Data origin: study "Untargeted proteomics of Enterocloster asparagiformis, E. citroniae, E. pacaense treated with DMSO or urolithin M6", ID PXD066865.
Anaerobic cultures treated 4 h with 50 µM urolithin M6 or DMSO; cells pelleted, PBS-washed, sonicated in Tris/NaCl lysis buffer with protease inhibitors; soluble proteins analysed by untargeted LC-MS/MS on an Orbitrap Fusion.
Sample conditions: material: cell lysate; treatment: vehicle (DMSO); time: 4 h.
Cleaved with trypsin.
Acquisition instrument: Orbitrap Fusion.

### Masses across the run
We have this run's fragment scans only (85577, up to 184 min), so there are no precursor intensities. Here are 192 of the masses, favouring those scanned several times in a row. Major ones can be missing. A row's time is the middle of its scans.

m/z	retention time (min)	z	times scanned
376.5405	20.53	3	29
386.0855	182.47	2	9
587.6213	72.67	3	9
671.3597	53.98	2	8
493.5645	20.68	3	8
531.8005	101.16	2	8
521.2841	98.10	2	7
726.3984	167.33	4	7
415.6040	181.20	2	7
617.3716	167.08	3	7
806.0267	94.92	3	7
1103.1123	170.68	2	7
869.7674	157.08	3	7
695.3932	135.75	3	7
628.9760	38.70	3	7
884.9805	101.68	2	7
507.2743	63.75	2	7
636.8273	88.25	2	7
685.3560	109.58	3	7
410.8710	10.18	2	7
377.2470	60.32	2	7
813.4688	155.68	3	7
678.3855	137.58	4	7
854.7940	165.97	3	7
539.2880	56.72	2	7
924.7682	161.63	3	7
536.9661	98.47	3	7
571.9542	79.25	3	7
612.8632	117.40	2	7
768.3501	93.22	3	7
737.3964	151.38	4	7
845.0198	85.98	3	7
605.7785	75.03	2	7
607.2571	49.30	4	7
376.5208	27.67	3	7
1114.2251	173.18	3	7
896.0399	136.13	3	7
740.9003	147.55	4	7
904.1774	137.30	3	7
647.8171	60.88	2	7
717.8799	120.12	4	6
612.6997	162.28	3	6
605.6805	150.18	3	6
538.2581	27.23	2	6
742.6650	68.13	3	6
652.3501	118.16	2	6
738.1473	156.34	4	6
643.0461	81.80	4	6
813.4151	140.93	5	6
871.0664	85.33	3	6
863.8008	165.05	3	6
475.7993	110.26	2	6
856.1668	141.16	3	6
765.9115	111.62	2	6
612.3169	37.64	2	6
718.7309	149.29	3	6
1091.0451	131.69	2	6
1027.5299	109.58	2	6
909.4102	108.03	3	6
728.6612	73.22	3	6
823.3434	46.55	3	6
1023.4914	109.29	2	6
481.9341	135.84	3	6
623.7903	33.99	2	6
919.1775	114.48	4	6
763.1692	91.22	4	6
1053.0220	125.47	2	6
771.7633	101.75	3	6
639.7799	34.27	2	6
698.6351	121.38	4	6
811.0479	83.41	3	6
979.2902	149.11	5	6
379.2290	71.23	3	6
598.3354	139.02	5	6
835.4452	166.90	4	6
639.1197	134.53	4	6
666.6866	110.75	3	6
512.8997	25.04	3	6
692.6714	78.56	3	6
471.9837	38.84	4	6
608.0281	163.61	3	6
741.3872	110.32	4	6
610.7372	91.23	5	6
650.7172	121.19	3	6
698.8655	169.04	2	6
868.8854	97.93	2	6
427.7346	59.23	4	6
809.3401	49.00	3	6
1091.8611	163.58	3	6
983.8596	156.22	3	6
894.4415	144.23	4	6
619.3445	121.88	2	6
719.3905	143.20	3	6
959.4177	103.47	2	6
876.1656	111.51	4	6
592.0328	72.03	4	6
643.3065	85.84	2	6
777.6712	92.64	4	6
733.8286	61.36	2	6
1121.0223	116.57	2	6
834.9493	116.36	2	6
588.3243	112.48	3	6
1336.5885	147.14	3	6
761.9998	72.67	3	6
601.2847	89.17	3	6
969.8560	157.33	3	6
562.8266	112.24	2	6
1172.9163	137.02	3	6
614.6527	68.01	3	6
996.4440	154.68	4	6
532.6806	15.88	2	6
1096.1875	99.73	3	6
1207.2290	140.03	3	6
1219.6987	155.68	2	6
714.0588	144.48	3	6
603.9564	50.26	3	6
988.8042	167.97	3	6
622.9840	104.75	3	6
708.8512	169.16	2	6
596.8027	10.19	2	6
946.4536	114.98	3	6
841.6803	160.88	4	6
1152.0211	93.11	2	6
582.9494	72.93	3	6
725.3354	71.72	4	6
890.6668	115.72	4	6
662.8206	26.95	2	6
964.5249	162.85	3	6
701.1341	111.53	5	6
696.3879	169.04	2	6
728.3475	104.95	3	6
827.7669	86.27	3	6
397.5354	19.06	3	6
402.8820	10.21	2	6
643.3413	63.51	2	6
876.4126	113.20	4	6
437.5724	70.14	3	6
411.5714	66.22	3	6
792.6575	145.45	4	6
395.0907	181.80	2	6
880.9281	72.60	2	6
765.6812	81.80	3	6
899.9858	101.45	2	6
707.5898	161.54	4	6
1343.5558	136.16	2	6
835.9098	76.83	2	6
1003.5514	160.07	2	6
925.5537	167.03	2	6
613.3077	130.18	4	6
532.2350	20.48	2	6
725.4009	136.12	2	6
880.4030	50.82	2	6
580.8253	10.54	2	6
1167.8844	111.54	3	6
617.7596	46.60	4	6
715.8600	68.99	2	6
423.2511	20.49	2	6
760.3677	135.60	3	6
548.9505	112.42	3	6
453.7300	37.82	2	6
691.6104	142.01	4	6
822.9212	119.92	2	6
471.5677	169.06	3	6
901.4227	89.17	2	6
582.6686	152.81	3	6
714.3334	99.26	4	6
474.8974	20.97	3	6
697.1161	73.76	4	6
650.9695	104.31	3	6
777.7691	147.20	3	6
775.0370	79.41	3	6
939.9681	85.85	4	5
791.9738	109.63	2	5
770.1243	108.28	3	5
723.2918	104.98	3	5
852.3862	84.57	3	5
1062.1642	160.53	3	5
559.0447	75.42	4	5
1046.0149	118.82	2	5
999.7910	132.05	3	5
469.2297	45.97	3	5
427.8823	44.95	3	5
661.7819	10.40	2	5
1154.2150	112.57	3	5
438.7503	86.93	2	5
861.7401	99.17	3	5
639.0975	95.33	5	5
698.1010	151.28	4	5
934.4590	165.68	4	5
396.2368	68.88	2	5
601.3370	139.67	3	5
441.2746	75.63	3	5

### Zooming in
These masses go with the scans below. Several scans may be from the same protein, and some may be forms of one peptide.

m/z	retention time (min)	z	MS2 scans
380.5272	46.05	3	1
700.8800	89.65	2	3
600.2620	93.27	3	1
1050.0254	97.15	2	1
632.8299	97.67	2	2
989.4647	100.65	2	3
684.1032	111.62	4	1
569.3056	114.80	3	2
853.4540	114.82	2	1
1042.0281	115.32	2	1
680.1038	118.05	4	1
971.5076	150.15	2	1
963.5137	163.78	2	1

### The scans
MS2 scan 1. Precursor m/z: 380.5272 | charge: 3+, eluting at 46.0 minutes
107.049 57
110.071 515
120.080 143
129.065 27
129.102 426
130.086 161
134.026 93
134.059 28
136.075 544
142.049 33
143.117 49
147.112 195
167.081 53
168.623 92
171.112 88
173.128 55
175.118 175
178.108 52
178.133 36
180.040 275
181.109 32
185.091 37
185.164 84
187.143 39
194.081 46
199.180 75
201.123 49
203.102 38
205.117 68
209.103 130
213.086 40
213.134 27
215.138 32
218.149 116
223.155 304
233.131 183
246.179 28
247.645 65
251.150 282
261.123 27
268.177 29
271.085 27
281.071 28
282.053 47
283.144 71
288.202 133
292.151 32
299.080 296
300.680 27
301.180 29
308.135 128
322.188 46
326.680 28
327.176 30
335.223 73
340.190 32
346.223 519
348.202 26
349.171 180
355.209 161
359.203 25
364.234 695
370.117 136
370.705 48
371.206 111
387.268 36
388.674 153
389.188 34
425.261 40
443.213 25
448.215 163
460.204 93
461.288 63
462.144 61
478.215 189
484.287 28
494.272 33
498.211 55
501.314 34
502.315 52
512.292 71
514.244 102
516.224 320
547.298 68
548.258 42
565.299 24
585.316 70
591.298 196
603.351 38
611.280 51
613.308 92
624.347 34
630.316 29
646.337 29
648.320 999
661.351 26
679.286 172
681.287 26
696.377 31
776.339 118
Peak annotations:
147.112  y1
218.149  y2
355.209  y3
178.108  y3 2+
516.224  y4
679.286  y5
776.339  y6
388.674  y6 2+
251.150  b2
364.234  b3
461.288  b4
624.347  b5
129.102  y1-H2O
130.086  y1-NH3
201.123  y2-NH3
498.211  y4-H2O
346.223  b3-H2O
223.155  a2
370.117  int C[+58.0055]HA
462.144  int YC[+58.0055]H
110.071  imm. H
136.075  imm. Y
Assignment: HIIPYC[+58.0055]HAK
Posterior probability: 0.90
Protein: Glucose-1-phosphate adenylyltransferase (glgC, A0A3E2VRS8, Enterocloster citroniae)

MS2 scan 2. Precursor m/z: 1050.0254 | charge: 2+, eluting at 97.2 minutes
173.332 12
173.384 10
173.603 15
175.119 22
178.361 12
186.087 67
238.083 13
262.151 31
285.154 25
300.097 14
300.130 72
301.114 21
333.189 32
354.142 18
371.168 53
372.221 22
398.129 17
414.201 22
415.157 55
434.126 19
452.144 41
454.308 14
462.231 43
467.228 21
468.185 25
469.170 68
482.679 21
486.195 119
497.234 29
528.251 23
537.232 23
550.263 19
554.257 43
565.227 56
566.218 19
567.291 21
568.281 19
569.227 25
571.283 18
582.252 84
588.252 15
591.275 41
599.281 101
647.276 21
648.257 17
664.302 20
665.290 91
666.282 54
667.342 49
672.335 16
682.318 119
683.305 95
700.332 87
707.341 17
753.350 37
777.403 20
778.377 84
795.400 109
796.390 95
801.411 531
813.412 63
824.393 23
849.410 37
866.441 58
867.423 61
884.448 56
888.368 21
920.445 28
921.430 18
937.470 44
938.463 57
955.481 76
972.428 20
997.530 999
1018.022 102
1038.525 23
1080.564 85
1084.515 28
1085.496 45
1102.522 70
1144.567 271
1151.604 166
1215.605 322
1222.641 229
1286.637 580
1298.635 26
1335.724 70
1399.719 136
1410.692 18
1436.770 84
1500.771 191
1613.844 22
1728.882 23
Peak annotations:
175.119  y1
262.151  y2
333.189  y3
462.231  y4
591.275  y5
801.411  y7
997.530  y9
1144.567  y10
1215.605  y11
1286.637  y12
1399.719  y13
1500.771  y14
1613.844  y15
1728.882  y16
186.087  b2
300.130  b3
371.168  b4
486.195  b5
599.281  b6
700.332  b7
813.412  b8
884.448  b9
955.481  b10
1102.522  b11
1298.635  b13
1080.564  y10-CH4SO
1151.604  y11-CH4SO
1222.641  y12-CH4SO
1335.724  y13-CH4SO
1436.770  y14-CH4SO
354.142  b4-NH3
468.185  b5-H2O
469.170  b5-NH3
582.252  b6-NH3
682.318  b7-H2O
683.305  b7-NH3
795.400  b8-H2O
796.390  b8-NH3
866.441  b9-H2O
867.423  b9-NH3
937.470  b10-H2O
938.463  b10-NH3
1038.525  b11-CH4SO
1084.515  b11-H2O
1085.496  b11-NH3
571.283  a6
672.335  a7
1018.022  precursor-CH4SO 2+
301.114  int NAD
414.201  int NADI
415.157  int NNAD
Assignment: ANNADITIAAM[Oxidation]PVPIEEASR
Posterior probability: 0.99
Protein: Glucose-1-phosphate adenylyltransferase (glgC, A0A3E2VRS8, Enterocloster citroniae)

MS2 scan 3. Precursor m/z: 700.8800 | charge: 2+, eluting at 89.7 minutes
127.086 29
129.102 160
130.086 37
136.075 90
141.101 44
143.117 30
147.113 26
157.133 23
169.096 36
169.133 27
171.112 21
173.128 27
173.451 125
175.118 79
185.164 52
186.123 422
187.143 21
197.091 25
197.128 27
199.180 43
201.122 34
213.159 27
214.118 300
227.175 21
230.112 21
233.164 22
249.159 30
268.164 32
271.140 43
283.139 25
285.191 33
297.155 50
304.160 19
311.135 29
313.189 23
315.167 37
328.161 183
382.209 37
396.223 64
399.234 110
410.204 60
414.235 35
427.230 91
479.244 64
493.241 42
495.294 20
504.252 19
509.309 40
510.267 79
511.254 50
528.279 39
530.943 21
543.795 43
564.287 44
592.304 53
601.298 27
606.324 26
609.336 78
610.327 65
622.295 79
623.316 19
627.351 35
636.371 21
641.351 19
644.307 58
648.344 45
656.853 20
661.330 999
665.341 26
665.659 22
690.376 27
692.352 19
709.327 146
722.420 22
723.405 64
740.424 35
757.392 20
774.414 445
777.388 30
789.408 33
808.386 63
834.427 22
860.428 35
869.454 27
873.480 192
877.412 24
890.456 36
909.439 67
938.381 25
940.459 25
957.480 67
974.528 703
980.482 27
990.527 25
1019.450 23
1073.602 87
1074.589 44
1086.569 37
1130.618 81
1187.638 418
Peak annotations:
175.118  y1
304.160  y2
661.330  y5
774.414  y6
873.480  y7
974.528  y8
1073.602  y9
1130.618  y10
1187.638  y11
214.118  b2
271.140  b3
328.161  b4
427.230  b5
528.279  b6
627.351  b7
740.424  b8
644.307  y5-NH3
757.392  y6-NH3
197.091  b2-NH3
311.135  b4-NH3
410.204  b5-NH3
510.267  b6-H2O
511.254  b6-NH3
609.336  b7-H2O
722.420  b8-H2O
723.405  b8-NH3
186.123  a2
399.234  a5
173.128  int VT-CO
185.164  int VL-CO
201.122  int VT
213.159  int VL
313.189  int VGGV
315.167  int GGVT
136.075  imm. Y
Assignment: NVGGVTVLPPYER
Posterior probability: 0.99
Protein: Glucose-1-phosphate adenylyltransferase (glgC, A0A3E2VRS8, Enterocloster citroniae)

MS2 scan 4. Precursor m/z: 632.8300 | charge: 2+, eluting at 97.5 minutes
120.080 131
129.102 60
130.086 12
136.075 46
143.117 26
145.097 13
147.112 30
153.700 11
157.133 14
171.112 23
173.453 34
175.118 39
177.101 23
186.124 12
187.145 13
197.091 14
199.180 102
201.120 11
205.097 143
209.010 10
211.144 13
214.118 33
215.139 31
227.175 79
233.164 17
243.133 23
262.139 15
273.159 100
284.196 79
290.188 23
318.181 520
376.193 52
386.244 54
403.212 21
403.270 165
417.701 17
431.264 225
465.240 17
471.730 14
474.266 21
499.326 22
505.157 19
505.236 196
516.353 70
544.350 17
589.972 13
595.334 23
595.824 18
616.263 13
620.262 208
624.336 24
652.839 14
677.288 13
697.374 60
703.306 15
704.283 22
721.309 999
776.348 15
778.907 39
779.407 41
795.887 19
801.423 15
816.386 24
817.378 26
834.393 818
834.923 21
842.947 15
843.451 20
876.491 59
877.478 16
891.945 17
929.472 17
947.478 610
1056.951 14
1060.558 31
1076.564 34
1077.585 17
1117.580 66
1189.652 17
Peak annotations:
175.118  y1
376.193  y3
505.236  y4
620.262  y5
721.309  y6
834.393  y7
417.701  y7 2+
947.478  y8
1060.558  y9
1117.580  y10
205.097  b2
318.181  b3
431.264  b4
544.350  b5
703.306  y6-H2O
704.283  y6-NH3
816.386  y7-H2O
929.472  y8-H2O
465.240  y8-H2O 2+
177.101  a2
290.188  a3
403.270  a4
516.353  a5
143.117  int GI-CO
171.112  int GI
187.145  int IT-CO
199.180  int IL-CO
215.139  int IT
227.175  int IL
284.196  int GIL
120.080  imm. F
Assignment: FGILITDESNR
Posterior probability: 0.99
Protein: Glucose-1-phosphate adenylyltransferase (glgC, A0A3E2VRS8, Enterocloster citroniae)

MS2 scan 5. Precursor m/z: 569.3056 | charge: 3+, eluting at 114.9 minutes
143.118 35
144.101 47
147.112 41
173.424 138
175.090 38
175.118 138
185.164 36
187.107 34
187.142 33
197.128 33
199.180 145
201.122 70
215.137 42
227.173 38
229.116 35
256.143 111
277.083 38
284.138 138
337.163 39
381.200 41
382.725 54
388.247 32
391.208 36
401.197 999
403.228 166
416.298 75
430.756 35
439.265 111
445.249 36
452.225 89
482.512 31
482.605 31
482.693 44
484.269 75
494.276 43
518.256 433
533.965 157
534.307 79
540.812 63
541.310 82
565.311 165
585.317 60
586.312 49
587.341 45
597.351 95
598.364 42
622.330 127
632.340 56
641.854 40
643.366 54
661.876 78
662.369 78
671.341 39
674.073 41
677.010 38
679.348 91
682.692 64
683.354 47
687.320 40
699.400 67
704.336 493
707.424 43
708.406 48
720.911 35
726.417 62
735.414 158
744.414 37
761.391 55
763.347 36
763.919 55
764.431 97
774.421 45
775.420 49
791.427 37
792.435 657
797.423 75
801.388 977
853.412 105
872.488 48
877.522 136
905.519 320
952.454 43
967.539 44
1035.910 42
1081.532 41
Peak annotations:
175.118  y1
403.228  y3
518.256  y4
704.336  y5
801.388  y6
401.197  y6 2+
452.225  b4
565.311  b5
622.330  b6
735.414  b7
792.435  b8
905.519  b9
774.421  b8-H2O
586.312  b11-NH3 2+
707.424  a7
877.522  a9
201.122  int DL-CO
229.116  int DL
256.143  int PW-CO
284.138  int PW
Assignment: LNSHIGIGIPWDLDR
Posterior probability: 0.99
Protein: Glucose-1-phosphate adenylyltransferase (glgC, A0A3E2VRS8, Enterocloster citroniae)

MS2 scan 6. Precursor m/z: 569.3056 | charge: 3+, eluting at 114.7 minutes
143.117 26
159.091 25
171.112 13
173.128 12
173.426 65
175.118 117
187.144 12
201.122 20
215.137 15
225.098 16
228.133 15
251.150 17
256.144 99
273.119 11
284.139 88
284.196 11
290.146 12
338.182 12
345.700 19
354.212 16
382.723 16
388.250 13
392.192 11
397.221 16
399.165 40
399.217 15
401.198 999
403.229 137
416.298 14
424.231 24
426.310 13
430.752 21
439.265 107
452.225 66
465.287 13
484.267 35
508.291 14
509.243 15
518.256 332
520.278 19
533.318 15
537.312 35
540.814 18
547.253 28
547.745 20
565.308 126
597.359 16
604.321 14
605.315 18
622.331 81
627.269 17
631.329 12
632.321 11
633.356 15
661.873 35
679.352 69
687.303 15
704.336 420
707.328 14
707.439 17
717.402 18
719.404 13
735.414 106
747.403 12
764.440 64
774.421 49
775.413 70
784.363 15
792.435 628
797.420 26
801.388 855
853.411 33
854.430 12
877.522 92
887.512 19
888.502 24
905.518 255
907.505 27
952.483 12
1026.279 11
The same precursor as scan 5 and at about the same time. Shared peaks include scan 5's b8, b9, y1, y3, y4, y5, y6 and y6 2+.
Peak annotations:
175.118  y1
290.146  y2
403.229  y3
518.256  y4
704.336  y5
801.388  y6
401.198  y6 2+
228.133  b2
452.225  b4
565.308  b5
622.331  b6
735.414  b7
792.435  b8
905.518  b9
273.119  y2-NH3
687.303  y5-NH3
784.363  y6-NH3
392.192  y6-H2O 2+
604.321  b6-H2O
717.402  b7-H2O
774.421  b8-H2O
775.413  b8-NH3
887.512  b9-H2O
424.231  a4
537.312  a5
764.440  a8
877.522  a9
143.117  int IG-CO
171.112  int IG
225.098  int SH
251.150  int HI
256.144  int PW-CO
284.139  int PW
284.196  int IGI
338.182  int SHI
397.221  int IPW
399.165  int PWD
159.091  imm. W
Assignment: LNSHIGIGIPWDLDR
Posterior probability: 0.99
Protein: Glucose-1-phosphate adenylyltransferase (glgC, A0A3E2VRS8, Enterocloster citroniae)

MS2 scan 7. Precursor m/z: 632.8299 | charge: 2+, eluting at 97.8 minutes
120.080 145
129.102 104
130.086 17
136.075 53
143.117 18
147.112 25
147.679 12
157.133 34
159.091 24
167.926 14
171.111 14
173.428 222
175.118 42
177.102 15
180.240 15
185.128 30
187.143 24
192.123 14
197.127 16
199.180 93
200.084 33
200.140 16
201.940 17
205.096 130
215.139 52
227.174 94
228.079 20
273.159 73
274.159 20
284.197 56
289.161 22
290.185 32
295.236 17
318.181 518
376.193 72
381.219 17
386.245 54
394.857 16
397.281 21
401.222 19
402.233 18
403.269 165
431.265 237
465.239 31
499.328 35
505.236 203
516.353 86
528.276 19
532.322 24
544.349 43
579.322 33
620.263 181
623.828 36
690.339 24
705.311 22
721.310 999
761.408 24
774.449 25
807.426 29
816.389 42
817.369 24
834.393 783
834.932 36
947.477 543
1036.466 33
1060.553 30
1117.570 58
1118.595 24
Same precursor as scan 4 and at about the same time. Recurring here: scan 4's y1, y3, y4, y5, y6, y7, y8 and y9.
Peak annotations:
175.118  y1
289.161  y2
376.193  y3
505.236  y4
620.263  y5
721.310  y6
834.393  y7
947.477  y8
1060.553  y9
205.096  b2
318.181  b3
431.265  b4
544.349  b5
816.389  y7-H2O
817.369  y7-NH3
465.239  y8-H2O 2+
177.102  a2
290.185  a3
403.269  a4
516.353  a5
623.828  precursor-H2O 2+
143.117  int GI-CO
171.111  int GI
187.143  int IT-CO
197.127  int IT-H2O
199.180  int IL-CO
215.139  int IT
227.174  int IL
284.197  int GIL
397.281  int GILI
120.080  imm. F
Assignment: FGILITDESNR
Posterior probability: 0.99
Protein: Glucose-1-phosphate adenylyltransferase (glgC, A0A3E2VRS8, Enterocloster citroniae)

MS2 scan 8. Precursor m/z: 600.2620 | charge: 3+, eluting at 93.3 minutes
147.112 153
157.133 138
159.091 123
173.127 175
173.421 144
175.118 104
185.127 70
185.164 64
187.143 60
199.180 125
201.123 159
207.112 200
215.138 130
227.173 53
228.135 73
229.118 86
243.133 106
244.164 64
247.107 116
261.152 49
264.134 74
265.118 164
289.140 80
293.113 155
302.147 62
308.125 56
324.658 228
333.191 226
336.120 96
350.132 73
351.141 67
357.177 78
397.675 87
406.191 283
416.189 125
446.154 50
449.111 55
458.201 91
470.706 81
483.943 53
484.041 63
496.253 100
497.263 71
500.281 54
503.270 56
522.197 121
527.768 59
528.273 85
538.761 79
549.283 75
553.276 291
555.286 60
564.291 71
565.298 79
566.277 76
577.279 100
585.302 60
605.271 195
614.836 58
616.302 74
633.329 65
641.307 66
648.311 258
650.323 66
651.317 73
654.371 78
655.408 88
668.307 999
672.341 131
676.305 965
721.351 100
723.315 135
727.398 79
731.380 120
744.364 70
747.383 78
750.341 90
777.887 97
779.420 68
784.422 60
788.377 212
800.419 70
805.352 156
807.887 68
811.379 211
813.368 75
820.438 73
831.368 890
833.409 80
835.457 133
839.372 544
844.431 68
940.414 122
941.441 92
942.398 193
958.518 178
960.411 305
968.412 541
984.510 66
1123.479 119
Peak annotations:
147.112  y1
333.191  y2
496.253  y3
553.276  y4
668.307  y5
831.368  y6
416.189  y6 2+
960.411  y7
1123.479  y8
458.201  b4
605.271  b5
676.305  b6
839.372  b7
968.412  b8
942.398  y7-H2O
805.352  y12-NH3 2+
648.311  a6
811.379  a7
940.414  a8
265.118  int YE-CO
293.113  int YE
336.120  int YN[Deamidated]G
522.197  int N[Deamidated]GYW
159.091  imm. W
Assignment: GDREFAYEYN[Deamidated]GYWK
Posterior probability: 0.99
Protein: Glucose-1-phosphate adenylyltransferase (glgC, A0A3E2VRS8, Enterocloster citroniae)

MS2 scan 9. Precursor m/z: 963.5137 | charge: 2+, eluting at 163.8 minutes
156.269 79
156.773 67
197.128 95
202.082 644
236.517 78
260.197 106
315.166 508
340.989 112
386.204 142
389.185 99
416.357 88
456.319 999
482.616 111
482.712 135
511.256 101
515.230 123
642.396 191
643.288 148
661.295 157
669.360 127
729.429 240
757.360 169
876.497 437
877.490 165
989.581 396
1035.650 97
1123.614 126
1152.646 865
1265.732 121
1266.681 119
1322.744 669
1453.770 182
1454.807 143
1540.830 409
Peak annotations:
260.197  y2
456.319  y4
642.396  y5
729.429  y6
876.497  y7
989.581  y8
1152.646  y9
1265.732  y10
1322.744  y11
1540.830  y13
202.082  b2
315.166  b3
386.204  b4
661.295  b7
643.288  b7-H2O
757.360  b8-NH3
197.128  int PV
389.185  int SMGI
511.256  int YIFS
Assignment: SNLASMGIYIFSWPVLK
Posterior probability: 0.99
Protein: Glucose-1-phosphate adenylyltransferase (glgC, A0A3E2VRS8, Enterocloster citroniae)

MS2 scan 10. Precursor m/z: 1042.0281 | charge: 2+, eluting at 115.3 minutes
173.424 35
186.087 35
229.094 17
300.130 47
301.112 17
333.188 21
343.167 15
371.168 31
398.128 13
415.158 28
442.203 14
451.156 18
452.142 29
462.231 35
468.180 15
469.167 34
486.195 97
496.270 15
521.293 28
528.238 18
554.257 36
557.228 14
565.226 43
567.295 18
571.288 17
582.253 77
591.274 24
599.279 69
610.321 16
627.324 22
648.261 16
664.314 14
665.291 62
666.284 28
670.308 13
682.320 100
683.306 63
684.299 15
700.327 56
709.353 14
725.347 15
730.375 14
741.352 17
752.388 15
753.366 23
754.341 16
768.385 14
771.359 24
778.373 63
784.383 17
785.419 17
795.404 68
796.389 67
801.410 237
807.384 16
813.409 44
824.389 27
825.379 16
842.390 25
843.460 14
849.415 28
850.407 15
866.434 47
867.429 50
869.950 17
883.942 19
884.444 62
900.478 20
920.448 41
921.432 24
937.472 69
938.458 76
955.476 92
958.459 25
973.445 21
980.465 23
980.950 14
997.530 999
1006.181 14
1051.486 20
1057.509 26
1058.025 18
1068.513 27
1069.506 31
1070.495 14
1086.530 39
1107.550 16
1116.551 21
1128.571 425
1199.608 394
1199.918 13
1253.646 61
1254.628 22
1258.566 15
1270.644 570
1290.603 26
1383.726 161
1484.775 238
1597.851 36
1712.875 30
Compared with scan 2, the neutral mass is about 15.99 Da lighter. Shared peaks include scan 2's b8, b9, b10, y3, y4, y5, y7 and y9. Shifted by that mass: scan 2's b11 to 1086.530, y10 to 1128.571, y11 to 1199.608, y12 to 1270.644, y13 to 1383.726.
Peak annotations:
333.188  y3
462.231  y4
591.274  y5
801.410  y7
900.478  y8
997.530  y9
1128.571  y10
1199.608  y11
1270.644  y12
1383.726  y13
1484.775  y14
1597.851  y15
1712.875  y16
186.087  b2
300.130  b3
371.168  b4
486.195  b5
599.279  b6
700.327  b7
813.409  b8
884.444  b9
955.476  b10
1086.530  b11
784.383  y7-NH3
468.180  b5-H2O
469.167  b5-NH3
582.253  b6-NH3
682.320  b7-H2O
683.306  b7-NH3
795.404  b8-H2O
796.389  b8-NH3
866.434  b9-H2O
867.429  b9-NH3
937.472  b10-H2O
938.458  b10-NH3
1068.513  b11-H2O
1069.506  b11-NH3
785.419  a8
229.094  int NN
301.112  int NAD
415.158  int NNAD
Assignment: ANNADITIAAMPVPIEEASR
Posterior probability: 0.99
Protein: Glucose-1-phosphate adenylyltransferase (glgC, A0A3E2VRS8, Enterocloster citroniae)

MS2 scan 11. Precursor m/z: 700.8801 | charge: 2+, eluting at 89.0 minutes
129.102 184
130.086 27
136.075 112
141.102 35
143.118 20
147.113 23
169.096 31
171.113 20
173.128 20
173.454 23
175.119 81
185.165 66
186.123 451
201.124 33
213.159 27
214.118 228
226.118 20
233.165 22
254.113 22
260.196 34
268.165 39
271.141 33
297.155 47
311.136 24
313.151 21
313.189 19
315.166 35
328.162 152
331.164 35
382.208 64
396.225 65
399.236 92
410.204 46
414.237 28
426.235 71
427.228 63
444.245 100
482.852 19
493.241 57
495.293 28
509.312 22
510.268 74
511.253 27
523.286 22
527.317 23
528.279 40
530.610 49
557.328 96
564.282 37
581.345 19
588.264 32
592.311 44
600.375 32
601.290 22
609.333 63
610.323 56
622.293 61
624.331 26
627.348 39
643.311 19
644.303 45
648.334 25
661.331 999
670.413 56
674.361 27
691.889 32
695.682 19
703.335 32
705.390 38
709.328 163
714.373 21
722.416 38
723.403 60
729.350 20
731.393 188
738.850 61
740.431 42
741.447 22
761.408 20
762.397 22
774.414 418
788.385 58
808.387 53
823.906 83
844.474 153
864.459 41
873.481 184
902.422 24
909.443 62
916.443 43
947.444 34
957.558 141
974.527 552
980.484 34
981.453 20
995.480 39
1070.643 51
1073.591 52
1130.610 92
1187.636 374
Same precursor as scan 3. The peaks in common include that scan's y1, y5, y6, y7, y8, y9, y10 and y11.
Peak annotations:
175.119  y1
564.282  y4
661.331  y5
774.414  y6
873.481  y7
974.527  y8
1073.591  y9
1130.610  y10
1187.636  y11
214.118  b2
271.141  b3
328.162  b4
427.228  b5
528.279  b6
627.348  b7
740.431  b8
643.311  y5-H2O
644.303  y5-NH3
254.113  b3-NH3
311.136  b4-NH3
410.204  b5-NH3
510.268  b6-H2O
511.253  b6-NH3
609.333  b7-H2O
610.323  b7-NH3
722.416  b8-H2O
723.403  b8-NH3
186.123  a2
399.236  a5
173.128  int VT-CO
185.165  int VL-CO
201.124  int VT
213.159  int VL
313.189  int VGGV
315.166  int GGVT
136.075  imm. Y
Assignment: NVGGVTVLPPYER
Posterior probability: 0.99
Protein: Glucose-1-phosphate adenylyltransferase (glgC, A0A3E2VRS8, Enterocloster citroniae)

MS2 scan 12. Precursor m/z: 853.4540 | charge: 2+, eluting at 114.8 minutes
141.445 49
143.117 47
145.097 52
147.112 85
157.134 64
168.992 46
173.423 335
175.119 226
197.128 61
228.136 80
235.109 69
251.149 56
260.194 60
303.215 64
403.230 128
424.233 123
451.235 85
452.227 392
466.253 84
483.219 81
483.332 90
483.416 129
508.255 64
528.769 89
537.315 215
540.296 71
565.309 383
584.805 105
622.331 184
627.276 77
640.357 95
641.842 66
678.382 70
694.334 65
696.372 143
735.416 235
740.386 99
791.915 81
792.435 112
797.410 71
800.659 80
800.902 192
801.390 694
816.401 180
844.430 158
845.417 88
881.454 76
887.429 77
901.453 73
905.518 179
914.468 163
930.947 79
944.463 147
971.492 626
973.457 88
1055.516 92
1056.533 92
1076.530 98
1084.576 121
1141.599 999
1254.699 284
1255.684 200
The same neutral mass as scan 5, in a different charge state and at about the same time. The peaks in common include that scan's b5, b6, b7, b8, b9, y1, y3 and y6.
Peak annotations:
175.119  y1
403.230  y3
801.390  y6
914.468  y7
971.492  y8
1084.576  y9
1141.599  y10
696.372  y12 2+
228.136  b2
452.227  b4
565.309  b5
622.331  b6
735.416  b7
792.435  b8
905.518  b9
424.233  a4
537.315  a5
251.149  int HI
627.276  int PWDLD
Assignment: LNSHIGIGIPWDLDR
Posterior probability: 0.99
Protein: Glucose-1-phosphate adenylyltransferase (glgC, A0A3E2VRS8, Enterocloster citroniae)

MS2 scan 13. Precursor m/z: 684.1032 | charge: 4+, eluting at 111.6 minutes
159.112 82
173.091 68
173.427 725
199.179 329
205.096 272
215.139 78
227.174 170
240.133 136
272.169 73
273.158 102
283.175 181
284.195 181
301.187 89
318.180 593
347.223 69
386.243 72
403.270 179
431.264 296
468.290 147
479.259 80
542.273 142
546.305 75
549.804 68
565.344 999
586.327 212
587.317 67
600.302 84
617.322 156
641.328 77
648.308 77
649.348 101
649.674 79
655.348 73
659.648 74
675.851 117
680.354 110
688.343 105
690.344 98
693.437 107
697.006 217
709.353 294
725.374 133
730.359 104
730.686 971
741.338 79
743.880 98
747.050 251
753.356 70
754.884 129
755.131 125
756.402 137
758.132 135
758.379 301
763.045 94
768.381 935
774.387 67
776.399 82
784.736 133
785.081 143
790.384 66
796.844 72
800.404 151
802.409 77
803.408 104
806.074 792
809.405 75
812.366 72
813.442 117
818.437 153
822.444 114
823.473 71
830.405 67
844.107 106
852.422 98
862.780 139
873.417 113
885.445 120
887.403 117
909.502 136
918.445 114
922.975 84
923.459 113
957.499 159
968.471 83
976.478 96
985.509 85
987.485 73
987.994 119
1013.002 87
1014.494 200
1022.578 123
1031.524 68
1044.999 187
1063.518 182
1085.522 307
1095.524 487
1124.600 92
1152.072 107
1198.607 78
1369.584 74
Relative to scan 4, this peptide measures about 1468.74 Da heavier. Recurring here: scan 4's b2, b3 and b4. Moved by the same mass, divided by the ion's charge: that scan's y7 2+ to 1152.072 (y19 2+ here).
Peak annotations:
272.169  y2
468.290  y4
565.344  y5
283.175  y5 2+
693.437  y6
347.223  y6 2+
549.804  y9 2+
922.975  y15 2+
987.485  y16 2+
1044.999  y17 2+
697.006  y17 3+
1095.524  y18 2+
730.686  y18 3+
1152.072  y19 2+
768.381  y19 3+
806.074  y20 3+
862.780  y22 3+
205.096  b2
318.180  b3
431.264  b4
1013.002  y17-CH4SO 2+
1063.518  y18-CH4SO 2+
809.405  b14-H2O 2+
403.270  a4
199.179  int IL-CO
215.139  int IT
227.174  int IL
284.195  int GIL
987.994  y16 2+ iso1
Assignment: FGILITDESNRIM[Oxidation]EFEEKPPVPR
Posterior probability: 0.99
Protein: Glucose-1-phosphate adenylyltransferase (glgC, A0A3E2VRS8, Enterocloster citroniae)

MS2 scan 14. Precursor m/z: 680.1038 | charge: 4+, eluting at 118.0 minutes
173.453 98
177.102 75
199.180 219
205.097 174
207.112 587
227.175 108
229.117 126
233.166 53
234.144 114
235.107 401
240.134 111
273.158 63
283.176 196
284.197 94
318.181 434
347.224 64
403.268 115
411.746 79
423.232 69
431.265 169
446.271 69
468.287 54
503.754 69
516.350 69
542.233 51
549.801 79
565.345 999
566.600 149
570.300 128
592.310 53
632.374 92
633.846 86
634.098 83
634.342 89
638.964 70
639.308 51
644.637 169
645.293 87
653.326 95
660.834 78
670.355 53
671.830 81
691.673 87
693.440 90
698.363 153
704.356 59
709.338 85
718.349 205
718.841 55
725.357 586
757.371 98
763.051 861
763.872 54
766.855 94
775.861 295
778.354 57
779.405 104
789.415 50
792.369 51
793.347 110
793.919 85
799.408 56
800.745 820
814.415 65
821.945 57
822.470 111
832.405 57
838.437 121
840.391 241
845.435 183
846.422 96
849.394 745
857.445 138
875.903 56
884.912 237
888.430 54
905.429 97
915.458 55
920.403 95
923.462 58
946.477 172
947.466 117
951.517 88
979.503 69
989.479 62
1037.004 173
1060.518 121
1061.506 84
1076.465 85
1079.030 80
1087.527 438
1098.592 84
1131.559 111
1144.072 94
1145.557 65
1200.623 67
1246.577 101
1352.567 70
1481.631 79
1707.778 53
Compared with scan 13, the neutral mass is about 16.00 Da lighter. Shared peaks include scan 13's b3, b4, y4, y5, y5 2+, y6, y6 2+ and y9 2+. Moved by the same mass, divided by the ion's charge: scan 13's y16 2+ to 979.503, y17 2+ to 1037.004, y17 3+ to 691.673, y18 2+ to 1087.527, y18 3+ to 725.357.
Peak annotations:
468.287  y4
565.345  y5
283.176  y5 2+
693.440  y6
347.224  y6 2+
411.746  y7 2+
951.517  y8
1098.592  y9
549.801  y9 2+
979.503  y16 2+
653.326  y16 3+
1037.004  y17 2+
691.673  y17 3+
1087.527  y18 2+
725.357  y18 3+
1144.072  y19 2+
763.051  y19 3+
1200.623  y20 2+
800.745  y20 3+
838.437  y21 3+
857.445  y22 3+
205.097  b2
318.181  b3
431.265  b4
718.349  b18 3+
177.102  a2
403.268  a4
199.180  int IL-CO
227.175  int IL
284.197  int GIL
Assignment: FGILITDESNRIMEFEEKPPVPR
Posterior probability: 0.99
Protein: Glucose-1-phosphate adenylyltransferase (glgC, A0A3E2VRS8, Enterocloster citroniae)

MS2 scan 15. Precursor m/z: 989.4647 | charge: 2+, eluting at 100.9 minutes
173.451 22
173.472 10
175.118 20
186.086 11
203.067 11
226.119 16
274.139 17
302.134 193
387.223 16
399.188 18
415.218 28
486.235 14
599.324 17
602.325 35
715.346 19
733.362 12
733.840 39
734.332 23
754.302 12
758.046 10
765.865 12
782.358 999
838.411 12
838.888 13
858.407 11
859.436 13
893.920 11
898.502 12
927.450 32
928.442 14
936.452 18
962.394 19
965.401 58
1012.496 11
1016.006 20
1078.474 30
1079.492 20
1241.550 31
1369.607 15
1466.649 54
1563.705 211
Peak annotations:
175.118  y1
602.325  y5
965.401  y8
1078.474  y9
1241.550  y10
1369.607  y11
1466.649  y12
733.840  y12 2+
1563.705  y13
782.358  y13 2+
838.888  y14 2+
203.067  b2
302.134  b3
415.218  b4
274.139  a3
387.223  a4
186.086  int AN
226.119  int PQ
486.235  int PPQY
Assignment: SDVIPPQYISC[+58.0055]DANIER
Posterior probability: 0.90
Protein: Glucose-1-phosphate adenylyltransferase (glgC, A0A3E2VRS8, Enterocloster citroniae)

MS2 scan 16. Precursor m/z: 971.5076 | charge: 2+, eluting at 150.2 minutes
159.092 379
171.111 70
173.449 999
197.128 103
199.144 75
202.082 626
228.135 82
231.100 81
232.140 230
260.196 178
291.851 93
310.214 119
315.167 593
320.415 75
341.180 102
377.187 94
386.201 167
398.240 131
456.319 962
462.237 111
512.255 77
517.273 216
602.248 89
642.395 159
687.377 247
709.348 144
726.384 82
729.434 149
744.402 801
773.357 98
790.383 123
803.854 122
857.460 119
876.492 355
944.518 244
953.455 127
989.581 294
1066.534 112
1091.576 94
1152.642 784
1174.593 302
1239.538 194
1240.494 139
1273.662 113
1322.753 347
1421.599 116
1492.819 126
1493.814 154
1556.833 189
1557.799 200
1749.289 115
Relative to scan 9, this peptide measures about 15.99 Da heavier. Shared peaks include scan 9's y2, y4, y5, y6, y7, y8, y9 and y11. Moved by the same mass: that scan's y13 to 1556.833.
Peak annotations:
260.196  y2
456.319  y4
642.395  y5
729.434  y6
876.492  y7
989.581  y8
1152.642  y9
1322.753  y11
1556.833  y13
202.082  b2
315.167  b3
386.201  b4
790.383  b8
953.455  b9
1066.534  b10
726.384  y12-H2O 2+
1492.819  y13-CH4SO
773.357  b8-NH3
171.111  int GI
197.128  int PV
228.135  int NL
310.214  int PVL
159.092  imm. W
1493.814  y13-CH4SO iso1
Assignment: SNLASM[Oxidation]GIYIFSWPVLK
Posterior probability: 0.99
Protein: Glucose-1-phosphate adenylyltransferase (glgC, A0A3E2VRS8, Enterocloster citroniae)

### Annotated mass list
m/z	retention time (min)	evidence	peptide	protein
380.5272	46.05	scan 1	HIIPYC[+58.0055]HAK	glgC
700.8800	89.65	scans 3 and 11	NVGGVTVLPPYER	glgC
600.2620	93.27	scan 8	GDREFAYEYN[Deamidated]GYWK	glgC
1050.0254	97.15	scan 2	ANNADITIAAM[Oxidation]PVPIEEASR	glgC
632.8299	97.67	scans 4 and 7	FGILITDESNR	glgC
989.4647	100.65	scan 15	SDVIPPQYISC[+58.0055]DANIER	glgC
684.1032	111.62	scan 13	FGILITDESNRIM[Oxidation]EFEEKPPVPR	glgC
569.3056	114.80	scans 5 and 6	LNSHIGIGIPWDLDR	glgC
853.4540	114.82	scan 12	LNSHIGIGIPWDLDR	glgC
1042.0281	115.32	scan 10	ANNADITIAAMPVPIEEASR	glgC
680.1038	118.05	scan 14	FGILITDESNRIMEFEEKPPVPR	glgC
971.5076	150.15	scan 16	SNLASM[Oxidation]GIYIFSWPVLK	glgC
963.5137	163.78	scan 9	SNLASMGIYIFSWPVLK	glgC

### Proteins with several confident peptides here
- Scans 1, 2, 3, 4, 5, 6, 7, 8, 9, 10, 11, 12, 13, 14, 15 and 16: 9 peptides of Glucose-1-phosphate adenylyltransferase (glgC, A0A3E2VRS8, Enterocloster citroniae). These scans cover residues 66-93, 144-203, 220-242 and 277-293 of its 424 residues.